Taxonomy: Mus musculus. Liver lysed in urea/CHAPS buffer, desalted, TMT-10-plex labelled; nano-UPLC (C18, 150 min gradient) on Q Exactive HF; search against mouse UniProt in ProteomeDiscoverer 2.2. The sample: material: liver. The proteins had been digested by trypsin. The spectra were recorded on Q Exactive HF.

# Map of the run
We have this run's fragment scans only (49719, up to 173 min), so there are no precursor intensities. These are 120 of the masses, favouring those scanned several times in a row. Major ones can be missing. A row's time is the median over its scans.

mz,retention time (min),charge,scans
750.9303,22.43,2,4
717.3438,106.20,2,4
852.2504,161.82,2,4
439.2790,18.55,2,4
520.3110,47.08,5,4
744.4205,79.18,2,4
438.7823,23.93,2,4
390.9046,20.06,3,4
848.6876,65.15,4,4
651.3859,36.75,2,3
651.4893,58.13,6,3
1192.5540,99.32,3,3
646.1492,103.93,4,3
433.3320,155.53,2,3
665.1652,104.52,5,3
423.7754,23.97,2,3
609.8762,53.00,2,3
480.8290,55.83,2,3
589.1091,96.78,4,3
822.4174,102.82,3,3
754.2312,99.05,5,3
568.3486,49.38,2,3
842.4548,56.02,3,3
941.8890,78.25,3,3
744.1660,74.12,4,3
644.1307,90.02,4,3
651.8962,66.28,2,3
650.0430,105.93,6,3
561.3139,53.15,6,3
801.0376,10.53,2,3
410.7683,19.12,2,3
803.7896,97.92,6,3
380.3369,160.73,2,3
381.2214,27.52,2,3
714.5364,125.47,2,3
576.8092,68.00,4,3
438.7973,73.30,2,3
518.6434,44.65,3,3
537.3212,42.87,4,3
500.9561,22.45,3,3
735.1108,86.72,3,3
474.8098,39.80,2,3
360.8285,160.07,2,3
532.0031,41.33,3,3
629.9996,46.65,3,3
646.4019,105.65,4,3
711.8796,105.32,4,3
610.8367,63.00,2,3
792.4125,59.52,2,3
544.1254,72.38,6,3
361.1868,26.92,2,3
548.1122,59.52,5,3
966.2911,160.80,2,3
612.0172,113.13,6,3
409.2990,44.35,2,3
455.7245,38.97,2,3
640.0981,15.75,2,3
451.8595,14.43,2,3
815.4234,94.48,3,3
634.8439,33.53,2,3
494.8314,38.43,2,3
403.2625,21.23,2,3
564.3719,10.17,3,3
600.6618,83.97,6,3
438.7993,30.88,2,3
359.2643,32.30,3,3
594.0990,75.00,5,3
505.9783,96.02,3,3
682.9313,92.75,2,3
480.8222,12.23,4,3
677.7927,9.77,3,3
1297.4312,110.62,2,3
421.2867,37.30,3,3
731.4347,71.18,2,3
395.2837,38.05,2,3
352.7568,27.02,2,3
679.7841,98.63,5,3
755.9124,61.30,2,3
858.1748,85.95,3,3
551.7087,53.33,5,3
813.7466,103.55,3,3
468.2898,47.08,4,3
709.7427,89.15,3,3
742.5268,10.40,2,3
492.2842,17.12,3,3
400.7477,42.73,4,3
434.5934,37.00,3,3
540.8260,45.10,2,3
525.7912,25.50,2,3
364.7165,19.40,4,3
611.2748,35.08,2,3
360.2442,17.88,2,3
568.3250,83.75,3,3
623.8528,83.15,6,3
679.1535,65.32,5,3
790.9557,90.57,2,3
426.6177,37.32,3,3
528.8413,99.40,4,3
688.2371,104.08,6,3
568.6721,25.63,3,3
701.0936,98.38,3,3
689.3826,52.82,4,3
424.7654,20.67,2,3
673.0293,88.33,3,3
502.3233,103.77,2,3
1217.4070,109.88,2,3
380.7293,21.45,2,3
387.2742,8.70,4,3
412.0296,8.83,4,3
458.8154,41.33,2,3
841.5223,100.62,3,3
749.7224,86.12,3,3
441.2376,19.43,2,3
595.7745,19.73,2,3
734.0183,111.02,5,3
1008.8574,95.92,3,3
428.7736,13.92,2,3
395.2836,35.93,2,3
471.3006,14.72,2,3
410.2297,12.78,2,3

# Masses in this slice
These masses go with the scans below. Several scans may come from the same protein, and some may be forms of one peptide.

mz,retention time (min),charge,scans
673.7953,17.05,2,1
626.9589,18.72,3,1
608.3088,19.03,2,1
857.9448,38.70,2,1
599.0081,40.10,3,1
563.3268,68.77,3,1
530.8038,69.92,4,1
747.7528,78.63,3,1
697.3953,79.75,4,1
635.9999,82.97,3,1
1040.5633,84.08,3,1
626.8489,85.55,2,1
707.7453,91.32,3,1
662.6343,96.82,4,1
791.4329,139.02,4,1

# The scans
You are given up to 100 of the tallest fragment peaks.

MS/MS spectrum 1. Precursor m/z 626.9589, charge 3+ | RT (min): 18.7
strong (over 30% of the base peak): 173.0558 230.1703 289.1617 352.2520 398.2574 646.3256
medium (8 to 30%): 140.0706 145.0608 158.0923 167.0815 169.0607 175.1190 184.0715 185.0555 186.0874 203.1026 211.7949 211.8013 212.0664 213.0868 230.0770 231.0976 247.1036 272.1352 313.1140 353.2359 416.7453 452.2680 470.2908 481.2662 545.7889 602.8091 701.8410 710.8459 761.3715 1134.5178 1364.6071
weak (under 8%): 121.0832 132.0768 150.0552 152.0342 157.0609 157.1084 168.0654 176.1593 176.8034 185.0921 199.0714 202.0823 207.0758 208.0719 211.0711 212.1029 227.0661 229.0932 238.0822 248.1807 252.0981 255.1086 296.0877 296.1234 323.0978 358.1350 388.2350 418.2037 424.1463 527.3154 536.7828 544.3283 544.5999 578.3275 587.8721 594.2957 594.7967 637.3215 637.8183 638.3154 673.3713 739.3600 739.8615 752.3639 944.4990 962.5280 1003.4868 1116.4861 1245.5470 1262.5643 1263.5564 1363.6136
Suggested sequence: DGGQTESNEEGK(tmt)ENR, probability 99%
Source protein: Ubiquitin-associated protein 2-like (Ubap2l, Q80X50)
Peak labels:
173.0558: b2
230.1703: intact tag
646.3256: y9++
289.1617: y2
145.0608: a2
175.1190: y1
416.7453: y5++
481.2662: y6++
212.0664: b3-H2O
230.0770: b3
761.3715: y11++
213.0868: internal TE-H2O
272.1352: y2-NH3
701.8410: y10-H2O++
710.8459: y10++
186.0874: internal GQ
545.7889: y7++
203.1026: internal TE-CO
231.0976: internal TE
158.0923: y1-NH3
602.8091: y8++
638.3154: y9-NH3++ 13C
202.0823: a3
637.8183: y9-NH3++
594.7967: y8-NH3++ 13C
544.3283: internal EGK(tmt)
752.3639: y11-H2O++
594.2957: y8-NH3++
418.2037: y3
536.7828: y7-H2O++
358.1350: b4
637.3215: y9-H2O++
944.4990: y6-NH3
388.2350: y4++
673.3713: internal EEGK(tmt)
157.1084: y1-H2O

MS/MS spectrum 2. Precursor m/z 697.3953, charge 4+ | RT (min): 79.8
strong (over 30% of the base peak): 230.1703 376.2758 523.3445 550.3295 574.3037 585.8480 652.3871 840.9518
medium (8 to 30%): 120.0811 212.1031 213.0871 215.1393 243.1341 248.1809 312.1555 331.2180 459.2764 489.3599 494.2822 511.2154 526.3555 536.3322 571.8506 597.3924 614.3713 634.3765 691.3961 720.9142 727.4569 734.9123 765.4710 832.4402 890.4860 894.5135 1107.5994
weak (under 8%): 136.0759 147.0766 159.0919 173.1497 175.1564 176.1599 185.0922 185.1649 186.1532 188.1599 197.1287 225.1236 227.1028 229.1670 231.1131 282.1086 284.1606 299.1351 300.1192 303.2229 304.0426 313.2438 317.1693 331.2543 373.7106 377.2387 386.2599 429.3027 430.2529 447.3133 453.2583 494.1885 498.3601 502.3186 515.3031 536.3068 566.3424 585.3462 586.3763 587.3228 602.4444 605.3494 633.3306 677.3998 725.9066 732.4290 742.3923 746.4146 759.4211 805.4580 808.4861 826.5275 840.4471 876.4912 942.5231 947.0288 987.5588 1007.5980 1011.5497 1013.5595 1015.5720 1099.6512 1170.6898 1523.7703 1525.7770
Suggested sequence: (tmt)-TQDPAK(tmt)APNSPDVLEIEFK(tmt), probability 99%
Source protein: Argininosuccinate synthase (Ass1, P16460)
Peak labels:
840.9518: b12++
574.3037: b3
230.1703: intact tag
376.2758: y1
523.3445: y2
585.8480: b7++
652.3871: y3
550.3295: b6++
120.0811: immonium F
213.0871: internal DP
765.4710: y4
734.9123: b10++
691.3961: b9++
215.1393: internal LE-CO
243.1341: internal LE
634.3765: b8++
890.4860: b13++
331.2180: b1
597.3924: internal PAK(tmt)A
526.3555: internal PAK(tmt)
459.2764: b2
894.5135: y5
511.2154: internal PNSPD
212.1031: internal PN
832.4402: b12-NH3++
312.1555: internal PDV
299.1351: internal PNS
1170.6898: b7
300.1192: internal SPD
947.0288: b14++
1099.6512: b6
185.0922: internal SP
742.3923: b5
725.9066: b10-H2O++
808.4861: internal PAK(tmt)APN
282.1086: internal SPD-H2O
1011.5497: b15++
429.3027: internal AK(tmt)
303.2229: a1
225.1236: internal LE-H2O
1007.5980: y6

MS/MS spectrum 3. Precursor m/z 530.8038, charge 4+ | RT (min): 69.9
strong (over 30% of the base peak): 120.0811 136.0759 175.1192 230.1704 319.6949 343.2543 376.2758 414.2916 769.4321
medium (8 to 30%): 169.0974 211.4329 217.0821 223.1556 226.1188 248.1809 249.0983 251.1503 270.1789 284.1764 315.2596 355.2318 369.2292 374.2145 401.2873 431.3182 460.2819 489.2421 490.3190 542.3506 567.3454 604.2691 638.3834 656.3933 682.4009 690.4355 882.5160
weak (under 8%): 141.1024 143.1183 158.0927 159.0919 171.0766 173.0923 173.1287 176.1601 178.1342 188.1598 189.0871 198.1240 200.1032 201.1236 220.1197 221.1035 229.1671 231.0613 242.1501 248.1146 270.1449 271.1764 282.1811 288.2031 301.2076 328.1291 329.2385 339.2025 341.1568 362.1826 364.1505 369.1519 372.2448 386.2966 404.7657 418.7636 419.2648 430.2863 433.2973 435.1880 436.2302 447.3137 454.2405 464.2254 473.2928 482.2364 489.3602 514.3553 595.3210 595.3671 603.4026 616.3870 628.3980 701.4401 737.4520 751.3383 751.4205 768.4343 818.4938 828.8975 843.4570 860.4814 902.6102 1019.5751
Suggested sequence: (tmt)-IAQNFGLQHLSSGHLLR, probability 99%
Source protein: Adenylate kinase 4, mitochondrial (Ak4, Q9WUR9)
Peak labels:
120.0811: immonium F
230.1704: intact tag
414.2916: b2
343.2543: b1
769.4321: y7
175.1192: y1
542.3506: b3
882.5160: y8
656.3933: b4
315.2596: a1
401.2873: y3
638.3834: b4-H2O
682.4009: y6
288.2031: y2
1019.5751: y9
514.3553: a3
369.1519: internal SSGH
158.0927: y1-NH3
843.4570: b6-NH3
595.3671: y5
386.2966: a2
860.4814: b6
436.2302: internal GLQH
628.3980: a4
271.1764: y2-NH3
751.4205: y7-H2O

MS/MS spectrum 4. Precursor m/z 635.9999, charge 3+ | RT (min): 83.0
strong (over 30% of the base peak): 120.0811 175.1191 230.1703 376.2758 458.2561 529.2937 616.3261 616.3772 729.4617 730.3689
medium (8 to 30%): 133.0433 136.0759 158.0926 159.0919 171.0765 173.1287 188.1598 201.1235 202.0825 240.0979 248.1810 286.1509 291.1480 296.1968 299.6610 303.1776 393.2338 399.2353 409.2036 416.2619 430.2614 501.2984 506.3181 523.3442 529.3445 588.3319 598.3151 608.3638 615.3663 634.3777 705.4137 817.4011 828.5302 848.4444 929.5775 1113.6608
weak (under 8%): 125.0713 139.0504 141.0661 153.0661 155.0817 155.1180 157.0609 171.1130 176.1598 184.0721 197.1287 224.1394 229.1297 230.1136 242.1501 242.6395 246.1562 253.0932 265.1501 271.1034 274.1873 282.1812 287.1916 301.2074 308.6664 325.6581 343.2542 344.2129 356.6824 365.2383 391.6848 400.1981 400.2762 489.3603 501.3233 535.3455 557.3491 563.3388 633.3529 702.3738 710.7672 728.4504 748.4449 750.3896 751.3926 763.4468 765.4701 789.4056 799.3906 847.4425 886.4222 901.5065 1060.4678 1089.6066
Suggested sequence: (tmt)-GGNASNSC(cam)TVLSLLGAR, probability 90%
Source protein: Ketohexokinase (Khk, P97328)
Peak labels:
230.1703: intact tag
458.2561: b3
175.1191: y1
529.2937: b4
616.3772: y6
729.4617: y7
616.3261: b5
730.3689: b6
501.2984: a4
598.3151: b5-H2O
303.1776: y3
158.0926: y1-NH3
286.1509: y3-NH3
416.2619: y4
201.1235: internal TV
828.5302: y8
173.1287: internal TV-CO
133.0433: immonium C(cam)
399.2353: y4-NH3
929.5775: y9
529.3445: y5
202.0825: internal SN
588.3319: a5
430.2614: a3
817.4011: b7
344.2129: b2
287.1916: b1
171.1130: internal LG
184.0721: internal SN-H2O
1060.4678: b9-H2O
365.2383: y7++
1089.6066: y10
799.3906: b7-H2O
229.1297: y2-NH3
789.4056: a7
242.1501: internal LGA
702.3738: a6
246.1562: y2

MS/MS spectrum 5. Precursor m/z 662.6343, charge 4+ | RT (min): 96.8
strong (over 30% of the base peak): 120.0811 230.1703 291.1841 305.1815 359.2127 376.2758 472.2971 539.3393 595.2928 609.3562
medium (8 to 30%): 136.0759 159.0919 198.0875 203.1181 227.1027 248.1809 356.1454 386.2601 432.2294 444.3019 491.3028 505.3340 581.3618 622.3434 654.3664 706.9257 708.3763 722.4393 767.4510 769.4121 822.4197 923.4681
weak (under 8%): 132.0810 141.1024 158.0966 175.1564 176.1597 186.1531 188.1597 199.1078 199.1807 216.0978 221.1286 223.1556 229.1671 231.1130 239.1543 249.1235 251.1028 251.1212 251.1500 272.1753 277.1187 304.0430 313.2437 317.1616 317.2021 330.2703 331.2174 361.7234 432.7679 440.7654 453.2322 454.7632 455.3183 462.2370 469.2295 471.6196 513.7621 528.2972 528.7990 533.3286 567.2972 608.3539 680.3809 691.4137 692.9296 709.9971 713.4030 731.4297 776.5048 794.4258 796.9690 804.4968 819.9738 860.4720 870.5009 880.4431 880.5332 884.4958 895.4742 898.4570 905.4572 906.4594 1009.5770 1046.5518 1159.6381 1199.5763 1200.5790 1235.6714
Suggested sequence: (tmt)-EIHLWFK(tmt)PEELIDYK(tmt), probability 99%
Source protein: Nucleoside diphosphate kinase B (Nme2, Q01768)
Peak labels:
230.1703: intact tag
376.2758: y1
120.0811: immonium F
472.2971: b2
539.3393: y2
609.3562: b3
359.2127: b1
305.1815: b3++
654.3664: y3
159.0919: immonium W
722.4393: b4
227.1027: internal PE
505.3340: internal FK(tmt)
444.3019: a2
356.1454: internal PEE
706.9257: b7++
767.4510: y4
581.3618: a3
136.0759: immonium Y
691.4137: internal WFK(tmt)
331.2174: a1
471.6196: b7+++
361.7234: b4++
469.2295: internal PEEL
713.4030: internal K(tmt)PEE
199.1078: internal PE-CO
528.7990: b6++ 13C
884.4958: b10++
1235.6714: y8
455.3183: internal K(tmt)P
796.9690: y9++
528.2972: b6++
454.7632: b5++
880.5332: y5
819.9738: b9++
870.5009: y10++
251.1500: internal IH
804.4968: internal LWFK(tmt)
731.4297: internal FK(tmt)PE
223.1556: internal IH-CO
1009.5770: y6

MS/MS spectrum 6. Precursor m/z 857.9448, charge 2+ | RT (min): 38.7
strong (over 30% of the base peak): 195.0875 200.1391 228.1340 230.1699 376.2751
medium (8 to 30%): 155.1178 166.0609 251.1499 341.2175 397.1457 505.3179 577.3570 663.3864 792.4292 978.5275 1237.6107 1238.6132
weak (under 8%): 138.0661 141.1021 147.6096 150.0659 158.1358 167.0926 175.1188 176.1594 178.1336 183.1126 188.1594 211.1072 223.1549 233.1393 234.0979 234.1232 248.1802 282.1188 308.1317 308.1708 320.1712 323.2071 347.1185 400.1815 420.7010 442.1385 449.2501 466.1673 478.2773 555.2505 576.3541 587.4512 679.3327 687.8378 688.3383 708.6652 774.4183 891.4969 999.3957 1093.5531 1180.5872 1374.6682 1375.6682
Suggested sequence: NIIHGSDSVESAEK(tmt), probability 99%
Source protein: Nucleoside diphosphate kinase B (Nme2, Q01768)
Peak labels:
200.1391: a2
228.1340: b2
230.1699: intact tag
376.2751: y1
195.0875: internal HG
663.3864: y4
505.3179: y2
792.4292: y5
1238.6132: y10 13C
251.1499: internal IH
397.1457: internal HGSD
1237.6107: y10
978.5275: y7
341.2175: b3
576.3541: y3
308.1708: internal IHG
223.1549: internal IH-CO
1180.5872: y9
167.0926: internal HG-CO
891.4969: y6
1093.5531: y8
774.4183: y5-H2O
282.1188: internal HGS
211.1072: b2-NH3
323.2071: b3-H2O
478.2773: b4
1375.6682: y11 13C
1374.6682: y11
687.8378: y11++
347.1185: internal GSDS

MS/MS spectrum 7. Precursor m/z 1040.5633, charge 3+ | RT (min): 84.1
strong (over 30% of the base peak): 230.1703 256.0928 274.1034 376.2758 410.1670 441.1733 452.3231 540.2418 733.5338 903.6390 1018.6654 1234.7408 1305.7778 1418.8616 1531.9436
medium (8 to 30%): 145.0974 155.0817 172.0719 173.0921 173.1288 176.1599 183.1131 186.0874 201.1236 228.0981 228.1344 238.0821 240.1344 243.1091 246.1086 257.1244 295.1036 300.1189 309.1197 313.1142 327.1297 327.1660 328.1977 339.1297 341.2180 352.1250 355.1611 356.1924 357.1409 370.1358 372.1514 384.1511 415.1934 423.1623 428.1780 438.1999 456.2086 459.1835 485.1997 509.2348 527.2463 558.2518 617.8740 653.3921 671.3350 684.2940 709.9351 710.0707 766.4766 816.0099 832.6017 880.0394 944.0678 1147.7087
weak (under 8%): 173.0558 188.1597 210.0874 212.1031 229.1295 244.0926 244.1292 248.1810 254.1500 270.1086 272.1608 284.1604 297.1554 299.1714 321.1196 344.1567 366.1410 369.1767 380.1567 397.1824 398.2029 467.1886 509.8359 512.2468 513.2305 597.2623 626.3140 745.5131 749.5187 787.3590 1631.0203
Suggested sequence: not identified

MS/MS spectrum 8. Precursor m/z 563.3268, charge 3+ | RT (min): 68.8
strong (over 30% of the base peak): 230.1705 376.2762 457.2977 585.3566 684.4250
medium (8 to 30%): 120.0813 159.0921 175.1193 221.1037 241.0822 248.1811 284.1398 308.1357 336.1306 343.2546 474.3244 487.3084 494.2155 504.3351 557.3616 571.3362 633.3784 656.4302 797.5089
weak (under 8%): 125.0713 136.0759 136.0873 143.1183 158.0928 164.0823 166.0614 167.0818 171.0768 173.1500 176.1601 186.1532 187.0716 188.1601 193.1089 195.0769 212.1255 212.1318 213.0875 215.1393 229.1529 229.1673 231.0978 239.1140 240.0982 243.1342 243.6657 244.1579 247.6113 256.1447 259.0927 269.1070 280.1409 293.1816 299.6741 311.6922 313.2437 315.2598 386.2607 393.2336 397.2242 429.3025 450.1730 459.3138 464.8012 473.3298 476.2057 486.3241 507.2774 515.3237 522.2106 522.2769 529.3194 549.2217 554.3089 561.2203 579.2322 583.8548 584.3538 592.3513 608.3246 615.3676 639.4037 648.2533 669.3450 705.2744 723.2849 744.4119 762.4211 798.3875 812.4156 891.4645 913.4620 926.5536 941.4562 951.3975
Suggested sequence: (tmt)-LNQVLEEEQK(tmt), probability 99%
Source protein: Ubiquinone biosynthesis protein COQ9, mitochondrial (Coq9, Q8K1Z0)
Peak labels:
230.1705: intact tag
585.3566: b3
376.2762: y1
684.4250: b4
457.2977: b2
557.3616: a3
504.3351: y2
487.3084: y2-NH3
343.2546: b1
656.4302: a4
633.3784: y3
797.5089: b5
762.4211: y4
315.2598: a1
891.4645: y5
926.5536: b6
615.3676: y3-H2O
744.4119: y4-H2O
244.1579: y2-NH3++
429.3025: a2
486.3241: y2-H2O

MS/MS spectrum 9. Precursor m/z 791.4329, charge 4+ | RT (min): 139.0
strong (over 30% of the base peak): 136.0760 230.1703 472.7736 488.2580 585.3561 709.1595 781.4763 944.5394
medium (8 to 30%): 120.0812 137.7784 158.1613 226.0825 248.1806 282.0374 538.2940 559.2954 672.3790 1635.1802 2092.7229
Suggested sequence: (tmt)-VGAGAPVYMAAVLEYLTAEILELAGNAAR, probability 60%
Source protein: Histone H2A type 2-A (Hist2h2aa1, Q6GSS7) (or a close relative), if the peptide is right
Peak labels:
136.0760: immonium Y
585.3561: b5
781.4763: b7
488.2580: y5
944.5394: b8
230.1703: intact tag
559.2954: y6
672.3790: y7

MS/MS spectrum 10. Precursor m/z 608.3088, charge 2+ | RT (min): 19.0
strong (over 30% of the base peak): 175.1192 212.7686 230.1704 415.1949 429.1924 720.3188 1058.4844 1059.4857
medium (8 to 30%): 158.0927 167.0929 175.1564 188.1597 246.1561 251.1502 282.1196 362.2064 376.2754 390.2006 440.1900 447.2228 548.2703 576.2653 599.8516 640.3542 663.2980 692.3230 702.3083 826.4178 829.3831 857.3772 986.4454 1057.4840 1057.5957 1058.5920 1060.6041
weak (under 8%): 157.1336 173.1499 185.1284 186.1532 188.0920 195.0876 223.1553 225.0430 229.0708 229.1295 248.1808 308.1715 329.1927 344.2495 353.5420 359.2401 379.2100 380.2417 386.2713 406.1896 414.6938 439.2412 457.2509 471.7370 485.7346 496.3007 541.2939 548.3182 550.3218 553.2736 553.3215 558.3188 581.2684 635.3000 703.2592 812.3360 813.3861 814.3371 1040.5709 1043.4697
Suggested sequence: (tmt)-C(cam)GESGHLAR, probability 99%
Source protein: CCHC-type zinc finger nucleic acid binding protein (Cnbp, P53996)
Peak labels:
720.3188: b5
175.1192: y1
230.1704: intact tag
429.1924: b6++
663.2980: b4
857.3772: b6
640.3542: y6
829.3831: a6
576.2653: b3
362.2064: a1
826.4178: y8
158.0927: y1-NH3
251.1502: internal HL
282.1196: internal SGH
246.1561: y2
548.2703: a3
390.2006: b1
447.2228: b2
167.0929: internal GH-CO
692.3230: a5
702.3083: b5-H2O
359.2401: y3
485.7346: b7++
195.0876: internal GH
379.2100: internal GHLA
229.1295: y2-NH3
553.3215: y5
223.1553: internal HL-CO
308.1715: internal GHL
635.3000: a4
496.3007: y4
185.1284: internal LA
157.1336: internal LA-CO

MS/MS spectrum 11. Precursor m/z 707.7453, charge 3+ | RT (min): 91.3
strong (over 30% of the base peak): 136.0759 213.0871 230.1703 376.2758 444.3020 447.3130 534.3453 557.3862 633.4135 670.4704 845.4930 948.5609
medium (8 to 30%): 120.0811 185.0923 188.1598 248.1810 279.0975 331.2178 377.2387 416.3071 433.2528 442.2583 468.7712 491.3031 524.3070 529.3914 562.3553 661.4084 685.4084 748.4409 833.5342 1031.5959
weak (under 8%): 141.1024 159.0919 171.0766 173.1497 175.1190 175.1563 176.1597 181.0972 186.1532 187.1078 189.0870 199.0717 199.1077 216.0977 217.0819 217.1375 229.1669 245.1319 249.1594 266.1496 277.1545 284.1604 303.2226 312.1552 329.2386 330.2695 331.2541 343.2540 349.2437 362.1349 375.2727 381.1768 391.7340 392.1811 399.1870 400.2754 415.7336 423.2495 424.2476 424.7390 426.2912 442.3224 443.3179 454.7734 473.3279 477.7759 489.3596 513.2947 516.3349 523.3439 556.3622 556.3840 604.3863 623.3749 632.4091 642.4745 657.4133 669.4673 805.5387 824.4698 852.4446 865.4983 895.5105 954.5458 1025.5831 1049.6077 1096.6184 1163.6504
Suggested sequence: (tmt)-TIILYDTNLPDVSAK(tmt), probability 99%
Source protein: Ketohexokinase (Khk, P97328)
Peak labels:
557.3862: b3
670.4704: b4
230.1703: intact tag
376.2758: y1
444.3020: b2
136.0759: immonium Y
534.3453: y3
213.0871: internal PD
845.4930: y6
633.4135: y4
948.5609: b6
447.3130: y2
331.2178: b1
833.5342: b5
748.4409: y5
185.0923: internal PD-CO
416.3071: a2
279.0975: internal YD
529.3914: a3
1031.5959: b7-H2O
199.0717: internal DT-H2O
216.0977: internal TN
312.1552: internal PDV
1163.6504: b8
1049.6077: b7
426.2912: b2-H2O
217.0819: internal DT
805.5387: a5
249.1594: internal LY-CO
642.4745: a4
187.1078: internal VS
277.1545: internal LY
189.0870: internal DT-CO
399.1870: internal PDVS
392.1811: internal LYD
516.3349: y3-H2O
303.2226: a1
423.2495: y6++

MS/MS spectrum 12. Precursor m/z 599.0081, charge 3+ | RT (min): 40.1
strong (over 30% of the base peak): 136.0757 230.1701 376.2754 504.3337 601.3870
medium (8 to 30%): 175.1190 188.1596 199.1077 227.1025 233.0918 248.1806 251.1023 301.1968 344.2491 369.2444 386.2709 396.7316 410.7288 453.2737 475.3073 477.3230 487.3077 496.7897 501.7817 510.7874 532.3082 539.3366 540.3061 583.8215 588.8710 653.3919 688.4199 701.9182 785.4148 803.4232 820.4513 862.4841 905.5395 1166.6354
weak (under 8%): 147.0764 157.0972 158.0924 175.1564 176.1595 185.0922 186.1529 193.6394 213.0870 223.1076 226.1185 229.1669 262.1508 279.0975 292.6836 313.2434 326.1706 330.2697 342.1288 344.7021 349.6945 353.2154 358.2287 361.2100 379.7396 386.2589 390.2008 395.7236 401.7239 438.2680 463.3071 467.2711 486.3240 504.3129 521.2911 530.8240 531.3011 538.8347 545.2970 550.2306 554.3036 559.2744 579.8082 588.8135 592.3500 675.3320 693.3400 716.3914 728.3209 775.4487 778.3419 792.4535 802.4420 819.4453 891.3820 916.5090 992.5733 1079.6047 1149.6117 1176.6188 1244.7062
Suggested sequence: (tmt)-RYPSSISSSPQK(tmt), probability 99%
Source protein: Ubiquitin-associated protein 2-like (Ubap2l, Q80X50)
Peak labels:
230.1701: intact tag
376.2754: y1
136.0757: immonium Y
601.3870: y3
504.3337: y2
301.1968: y3++
532.3082: b2-NH3
410.7288: b5++
487.3077: y2-NH3
803.4232: b5-NH3
510.7874: b7++
820.4513: b5
688.4199: y4
862.4841: y6
386.2709: b1
501.7817: b7-H2O++
792.4535: a5
292.6836: y3-NH3++
554.3036: b8++
185.0922: internal PS
226.1185: internal PQ
559.2744: internal PSSISS
802.4420: b5-H2O
545.2970: b8-H2O++
401.7239: b5-H2O++
775.4487: y5
193.6394: b1++
467.2711: b6++
486.3240: y2-H2O
916.5090: b6-NH3
588.8135: b9-H2O++
157.0972: internal PS-CO
716.3914: b4-NH3
1176.6188: b9-H2O

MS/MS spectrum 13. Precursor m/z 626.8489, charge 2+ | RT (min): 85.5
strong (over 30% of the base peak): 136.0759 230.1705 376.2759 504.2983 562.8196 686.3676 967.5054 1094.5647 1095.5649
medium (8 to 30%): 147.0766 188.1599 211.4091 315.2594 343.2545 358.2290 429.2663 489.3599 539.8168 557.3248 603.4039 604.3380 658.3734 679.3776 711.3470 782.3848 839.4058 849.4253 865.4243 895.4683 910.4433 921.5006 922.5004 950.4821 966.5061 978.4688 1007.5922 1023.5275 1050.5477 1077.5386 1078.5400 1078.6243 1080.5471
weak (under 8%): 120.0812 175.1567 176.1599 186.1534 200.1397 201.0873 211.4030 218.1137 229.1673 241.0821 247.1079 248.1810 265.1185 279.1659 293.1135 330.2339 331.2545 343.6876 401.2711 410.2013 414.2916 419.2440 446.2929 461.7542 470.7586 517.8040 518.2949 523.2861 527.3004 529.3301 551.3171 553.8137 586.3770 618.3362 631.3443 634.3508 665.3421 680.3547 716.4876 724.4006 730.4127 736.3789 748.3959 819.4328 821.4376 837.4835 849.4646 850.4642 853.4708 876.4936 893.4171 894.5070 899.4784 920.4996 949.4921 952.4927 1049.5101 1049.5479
Suggested sequence: (tmt)-LAC(cam)SSQ(deam)K(tmt), probability 50%
Source protein: 4-aminobutyrate aminotransferase, mitochondrial (Abat, P61922), if the peptide is right
Peak labels:
230.1705: intact tag
376.2759: y1
910.4433: y6
315.2594: a1
343.2545: b1
679.3776: y4
839.4058: y5
618.3362: prec-NH3++
893.4171: y6-NH3
414.2916: b2
748.3959: b5

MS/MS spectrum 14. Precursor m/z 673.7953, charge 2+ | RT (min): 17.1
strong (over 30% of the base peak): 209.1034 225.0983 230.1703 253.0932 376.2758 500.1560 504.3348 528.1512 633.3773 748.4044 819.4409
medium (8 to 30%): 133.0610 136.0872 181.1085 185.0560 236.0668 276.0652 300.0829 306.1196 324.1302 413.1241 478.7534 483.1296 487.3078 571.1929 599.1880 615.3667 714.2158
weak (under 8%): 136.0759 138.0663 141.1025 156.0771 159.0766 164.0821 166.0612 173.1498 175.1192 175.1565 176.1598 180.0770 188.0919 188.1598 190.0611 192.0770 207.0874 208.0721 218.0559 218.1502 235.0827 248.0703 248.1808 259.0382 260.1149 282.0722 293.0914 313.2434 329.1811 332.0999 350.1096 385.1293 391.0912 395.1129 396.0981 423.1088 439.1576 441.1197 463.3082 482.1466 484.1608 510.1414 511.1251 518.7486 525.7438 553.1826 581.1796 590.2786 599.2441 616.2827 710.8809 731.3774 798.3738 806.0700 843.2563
Suggested sequence: DC(cam)DHADEQK(tmt), probability 99%
Source protein: CCHC-type zinc finger nucleic acid binding protein (Cnbp, P53996)
Peak labels:
230.1703: intact tag
748.4044: y4
819.4409: y5
376.2758: y1
633.3773: y3
500.1560: a4
209.1034: internal HA
225.0983: internal DH-CO
253.0932: internal DH
528.1512: b4
504.3348: y2
181.1085: internal HA-CO
324.1302: internal DHA
487.3078: y2-NH3
714.2158: b6
599.1880: b5
615.3667: y3-H2O
413.1241: b7-H2O++
478.7534: y6++
571.1929: a5
276.0652: b2
843.2563: b7
510.1414: b4-H2O
248.0703: a2
731.3774: y4-NH3
439.1576: internal DHAD
391.0912: b3
616.2827: y8++
581.1796: b5-H2O
484.1608: internal C(cam)DHA

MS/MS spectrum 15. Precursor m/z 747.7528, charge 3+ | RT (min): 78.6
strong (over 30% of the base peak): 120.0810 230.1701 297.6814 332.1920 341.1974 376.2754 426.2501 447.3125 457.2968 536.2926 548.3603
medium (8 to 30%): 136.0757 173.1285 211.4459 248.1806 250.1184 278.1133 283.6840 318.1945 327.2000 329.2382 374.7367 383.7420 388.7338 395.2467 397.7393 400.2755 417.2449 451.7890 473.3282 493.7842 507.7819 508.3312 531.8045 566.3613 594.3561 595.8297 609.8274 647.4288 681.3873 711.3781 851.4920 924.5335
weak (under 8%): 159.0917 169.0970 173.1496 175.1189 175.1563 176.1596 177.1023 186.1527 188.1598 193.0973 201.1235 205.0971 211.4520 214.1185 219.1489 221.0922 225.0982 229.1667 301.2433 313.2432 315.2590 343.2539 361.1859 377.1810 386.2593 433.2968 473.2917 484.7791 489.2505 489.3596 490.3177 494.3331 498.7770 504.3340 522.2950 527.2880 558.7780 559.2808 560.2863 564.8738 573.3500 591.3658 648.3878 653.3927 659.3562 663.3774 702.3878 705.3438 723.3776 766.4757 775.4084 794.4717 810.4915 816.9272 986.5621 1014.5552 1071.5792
Suggested sequence: (tmt)-VAGHSLGYGFVNYVTAK(tmt), probability 99%
Source protein: ELAV-like protein 1 (Elavl1, P70372)
Peak labels:
230.1701: intact tag
426.2501: b7++
341.1974: b5++
376.2754: y1
548.3603: y3
536.2926: b9++
332.1920: b5-H2O++
297.6814: b4++
457.2968: b3
120.0810: immonium F
447.3125: y2
136.0757: immonium Y
647.4288: y4
594.3561: b4
681.3873: b5
388.7338: b6-H2O++
329.2382: b1
924.5335: y6
417.2449: b7-H2O++
400.2755: b2
851.4920: b7
566.3613: a4
173.1285: internal SL-CO
250.1184: internal NY-CO
507.7819: b8++
609.8274: b10++
278.1133: internal NY
397.7393: b6++
214.1185: internal VN
810.4915: y5
527.2880: b9-H2O++
663.3774: b5-H2O
794.4717: b6
653.3927: a5
301.2433: a1
201.1235: internal SL
1014.5552: b8
177.1023: internal GF-CO
1071.5792: b9
221.0922: internal GY
193.0973: internal GY-CO
377.1810: internal VNY
766.4757: a6
205.0971: internal GF
498.7770: b8-H2O++
986.5621: a8
225.0982: internal HS
361.1859: internal FVN
659.3562: b11++

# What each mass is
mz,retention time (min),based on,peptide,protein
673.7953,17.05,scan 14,DC(cam)DHADEQK(tmt),Cnbp
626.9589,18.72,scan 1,DGGQTESNEEGK(tmt)ENR,Ubap2l
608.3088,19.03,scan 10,(tmt)-C(cam)GESGHLAR,Cnbp
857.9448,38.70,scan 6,NIIHGSDSVESAEK(tmt),Nme2
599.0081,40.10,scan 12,(tmt)-RYPSSISSSPQK(tmt),Ubap2l
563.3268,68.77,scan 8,(tmt)-LNQVLEEEQK(tmt),Coq9
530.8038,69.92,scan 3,(tmt)-IAQNFGLQHLSSGHLLR,Ak4
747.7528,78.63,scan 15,(tmt)-VAGHSLGYGFVNYVTAK(tmt),Elavl1
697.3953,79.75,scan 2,(tmt)-TQDPAK(tmt)APNSPDVLEIEFK(tmt),Ass1
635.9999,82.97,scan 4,(tmt)-GGNASNSC(cam)TVLSLLGAR,Khk
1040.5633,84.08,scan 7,unassigned,-
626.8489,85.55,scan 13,(tmt)-LAC(cam)SSQ(deam)K(tmt) (uncertain),"Abat, if the peptide is right"
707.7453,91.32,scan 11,(tmt)-TIILYDTNLPDVSAK(tmt),Khk
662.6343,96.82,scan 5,(tmt)-EIHLWFK(tmt)PEELIDYK(tmt),Nme2
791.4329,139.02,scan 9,(tmt)-VGAGAPVYMAAVLEYLTAEILELAGNAAR (uncertain),"Hist2h2aa1 (or a close relative), if the peptide is right"

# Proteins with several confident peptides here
- Scans 1 and 12: 2 peptides of Ubiquitin-associated protein 2-like (Ubap2l, Q80X50). These scans cover residues 110-124 and 621-632 of its 1107 residues.
- Scans 4 and 11: 2 peptides of Ketohexokinase (Khk, P97328). These scans cover residues 40-56 and 109-123 of its 298 residues.
- Scans 5 and 6: 2 peptides of Nucleoside diphosphate kinase B (Nme2, Q01768). These scans cover residues 115-143 of its 152 residues.
- Scans 10 and 14: 2 peptides of CCHC-type zinc finger nucleic acid binding protein (Cnbp, P53996). These scans cover residues 111-119 and 162-170 of its 178 residues.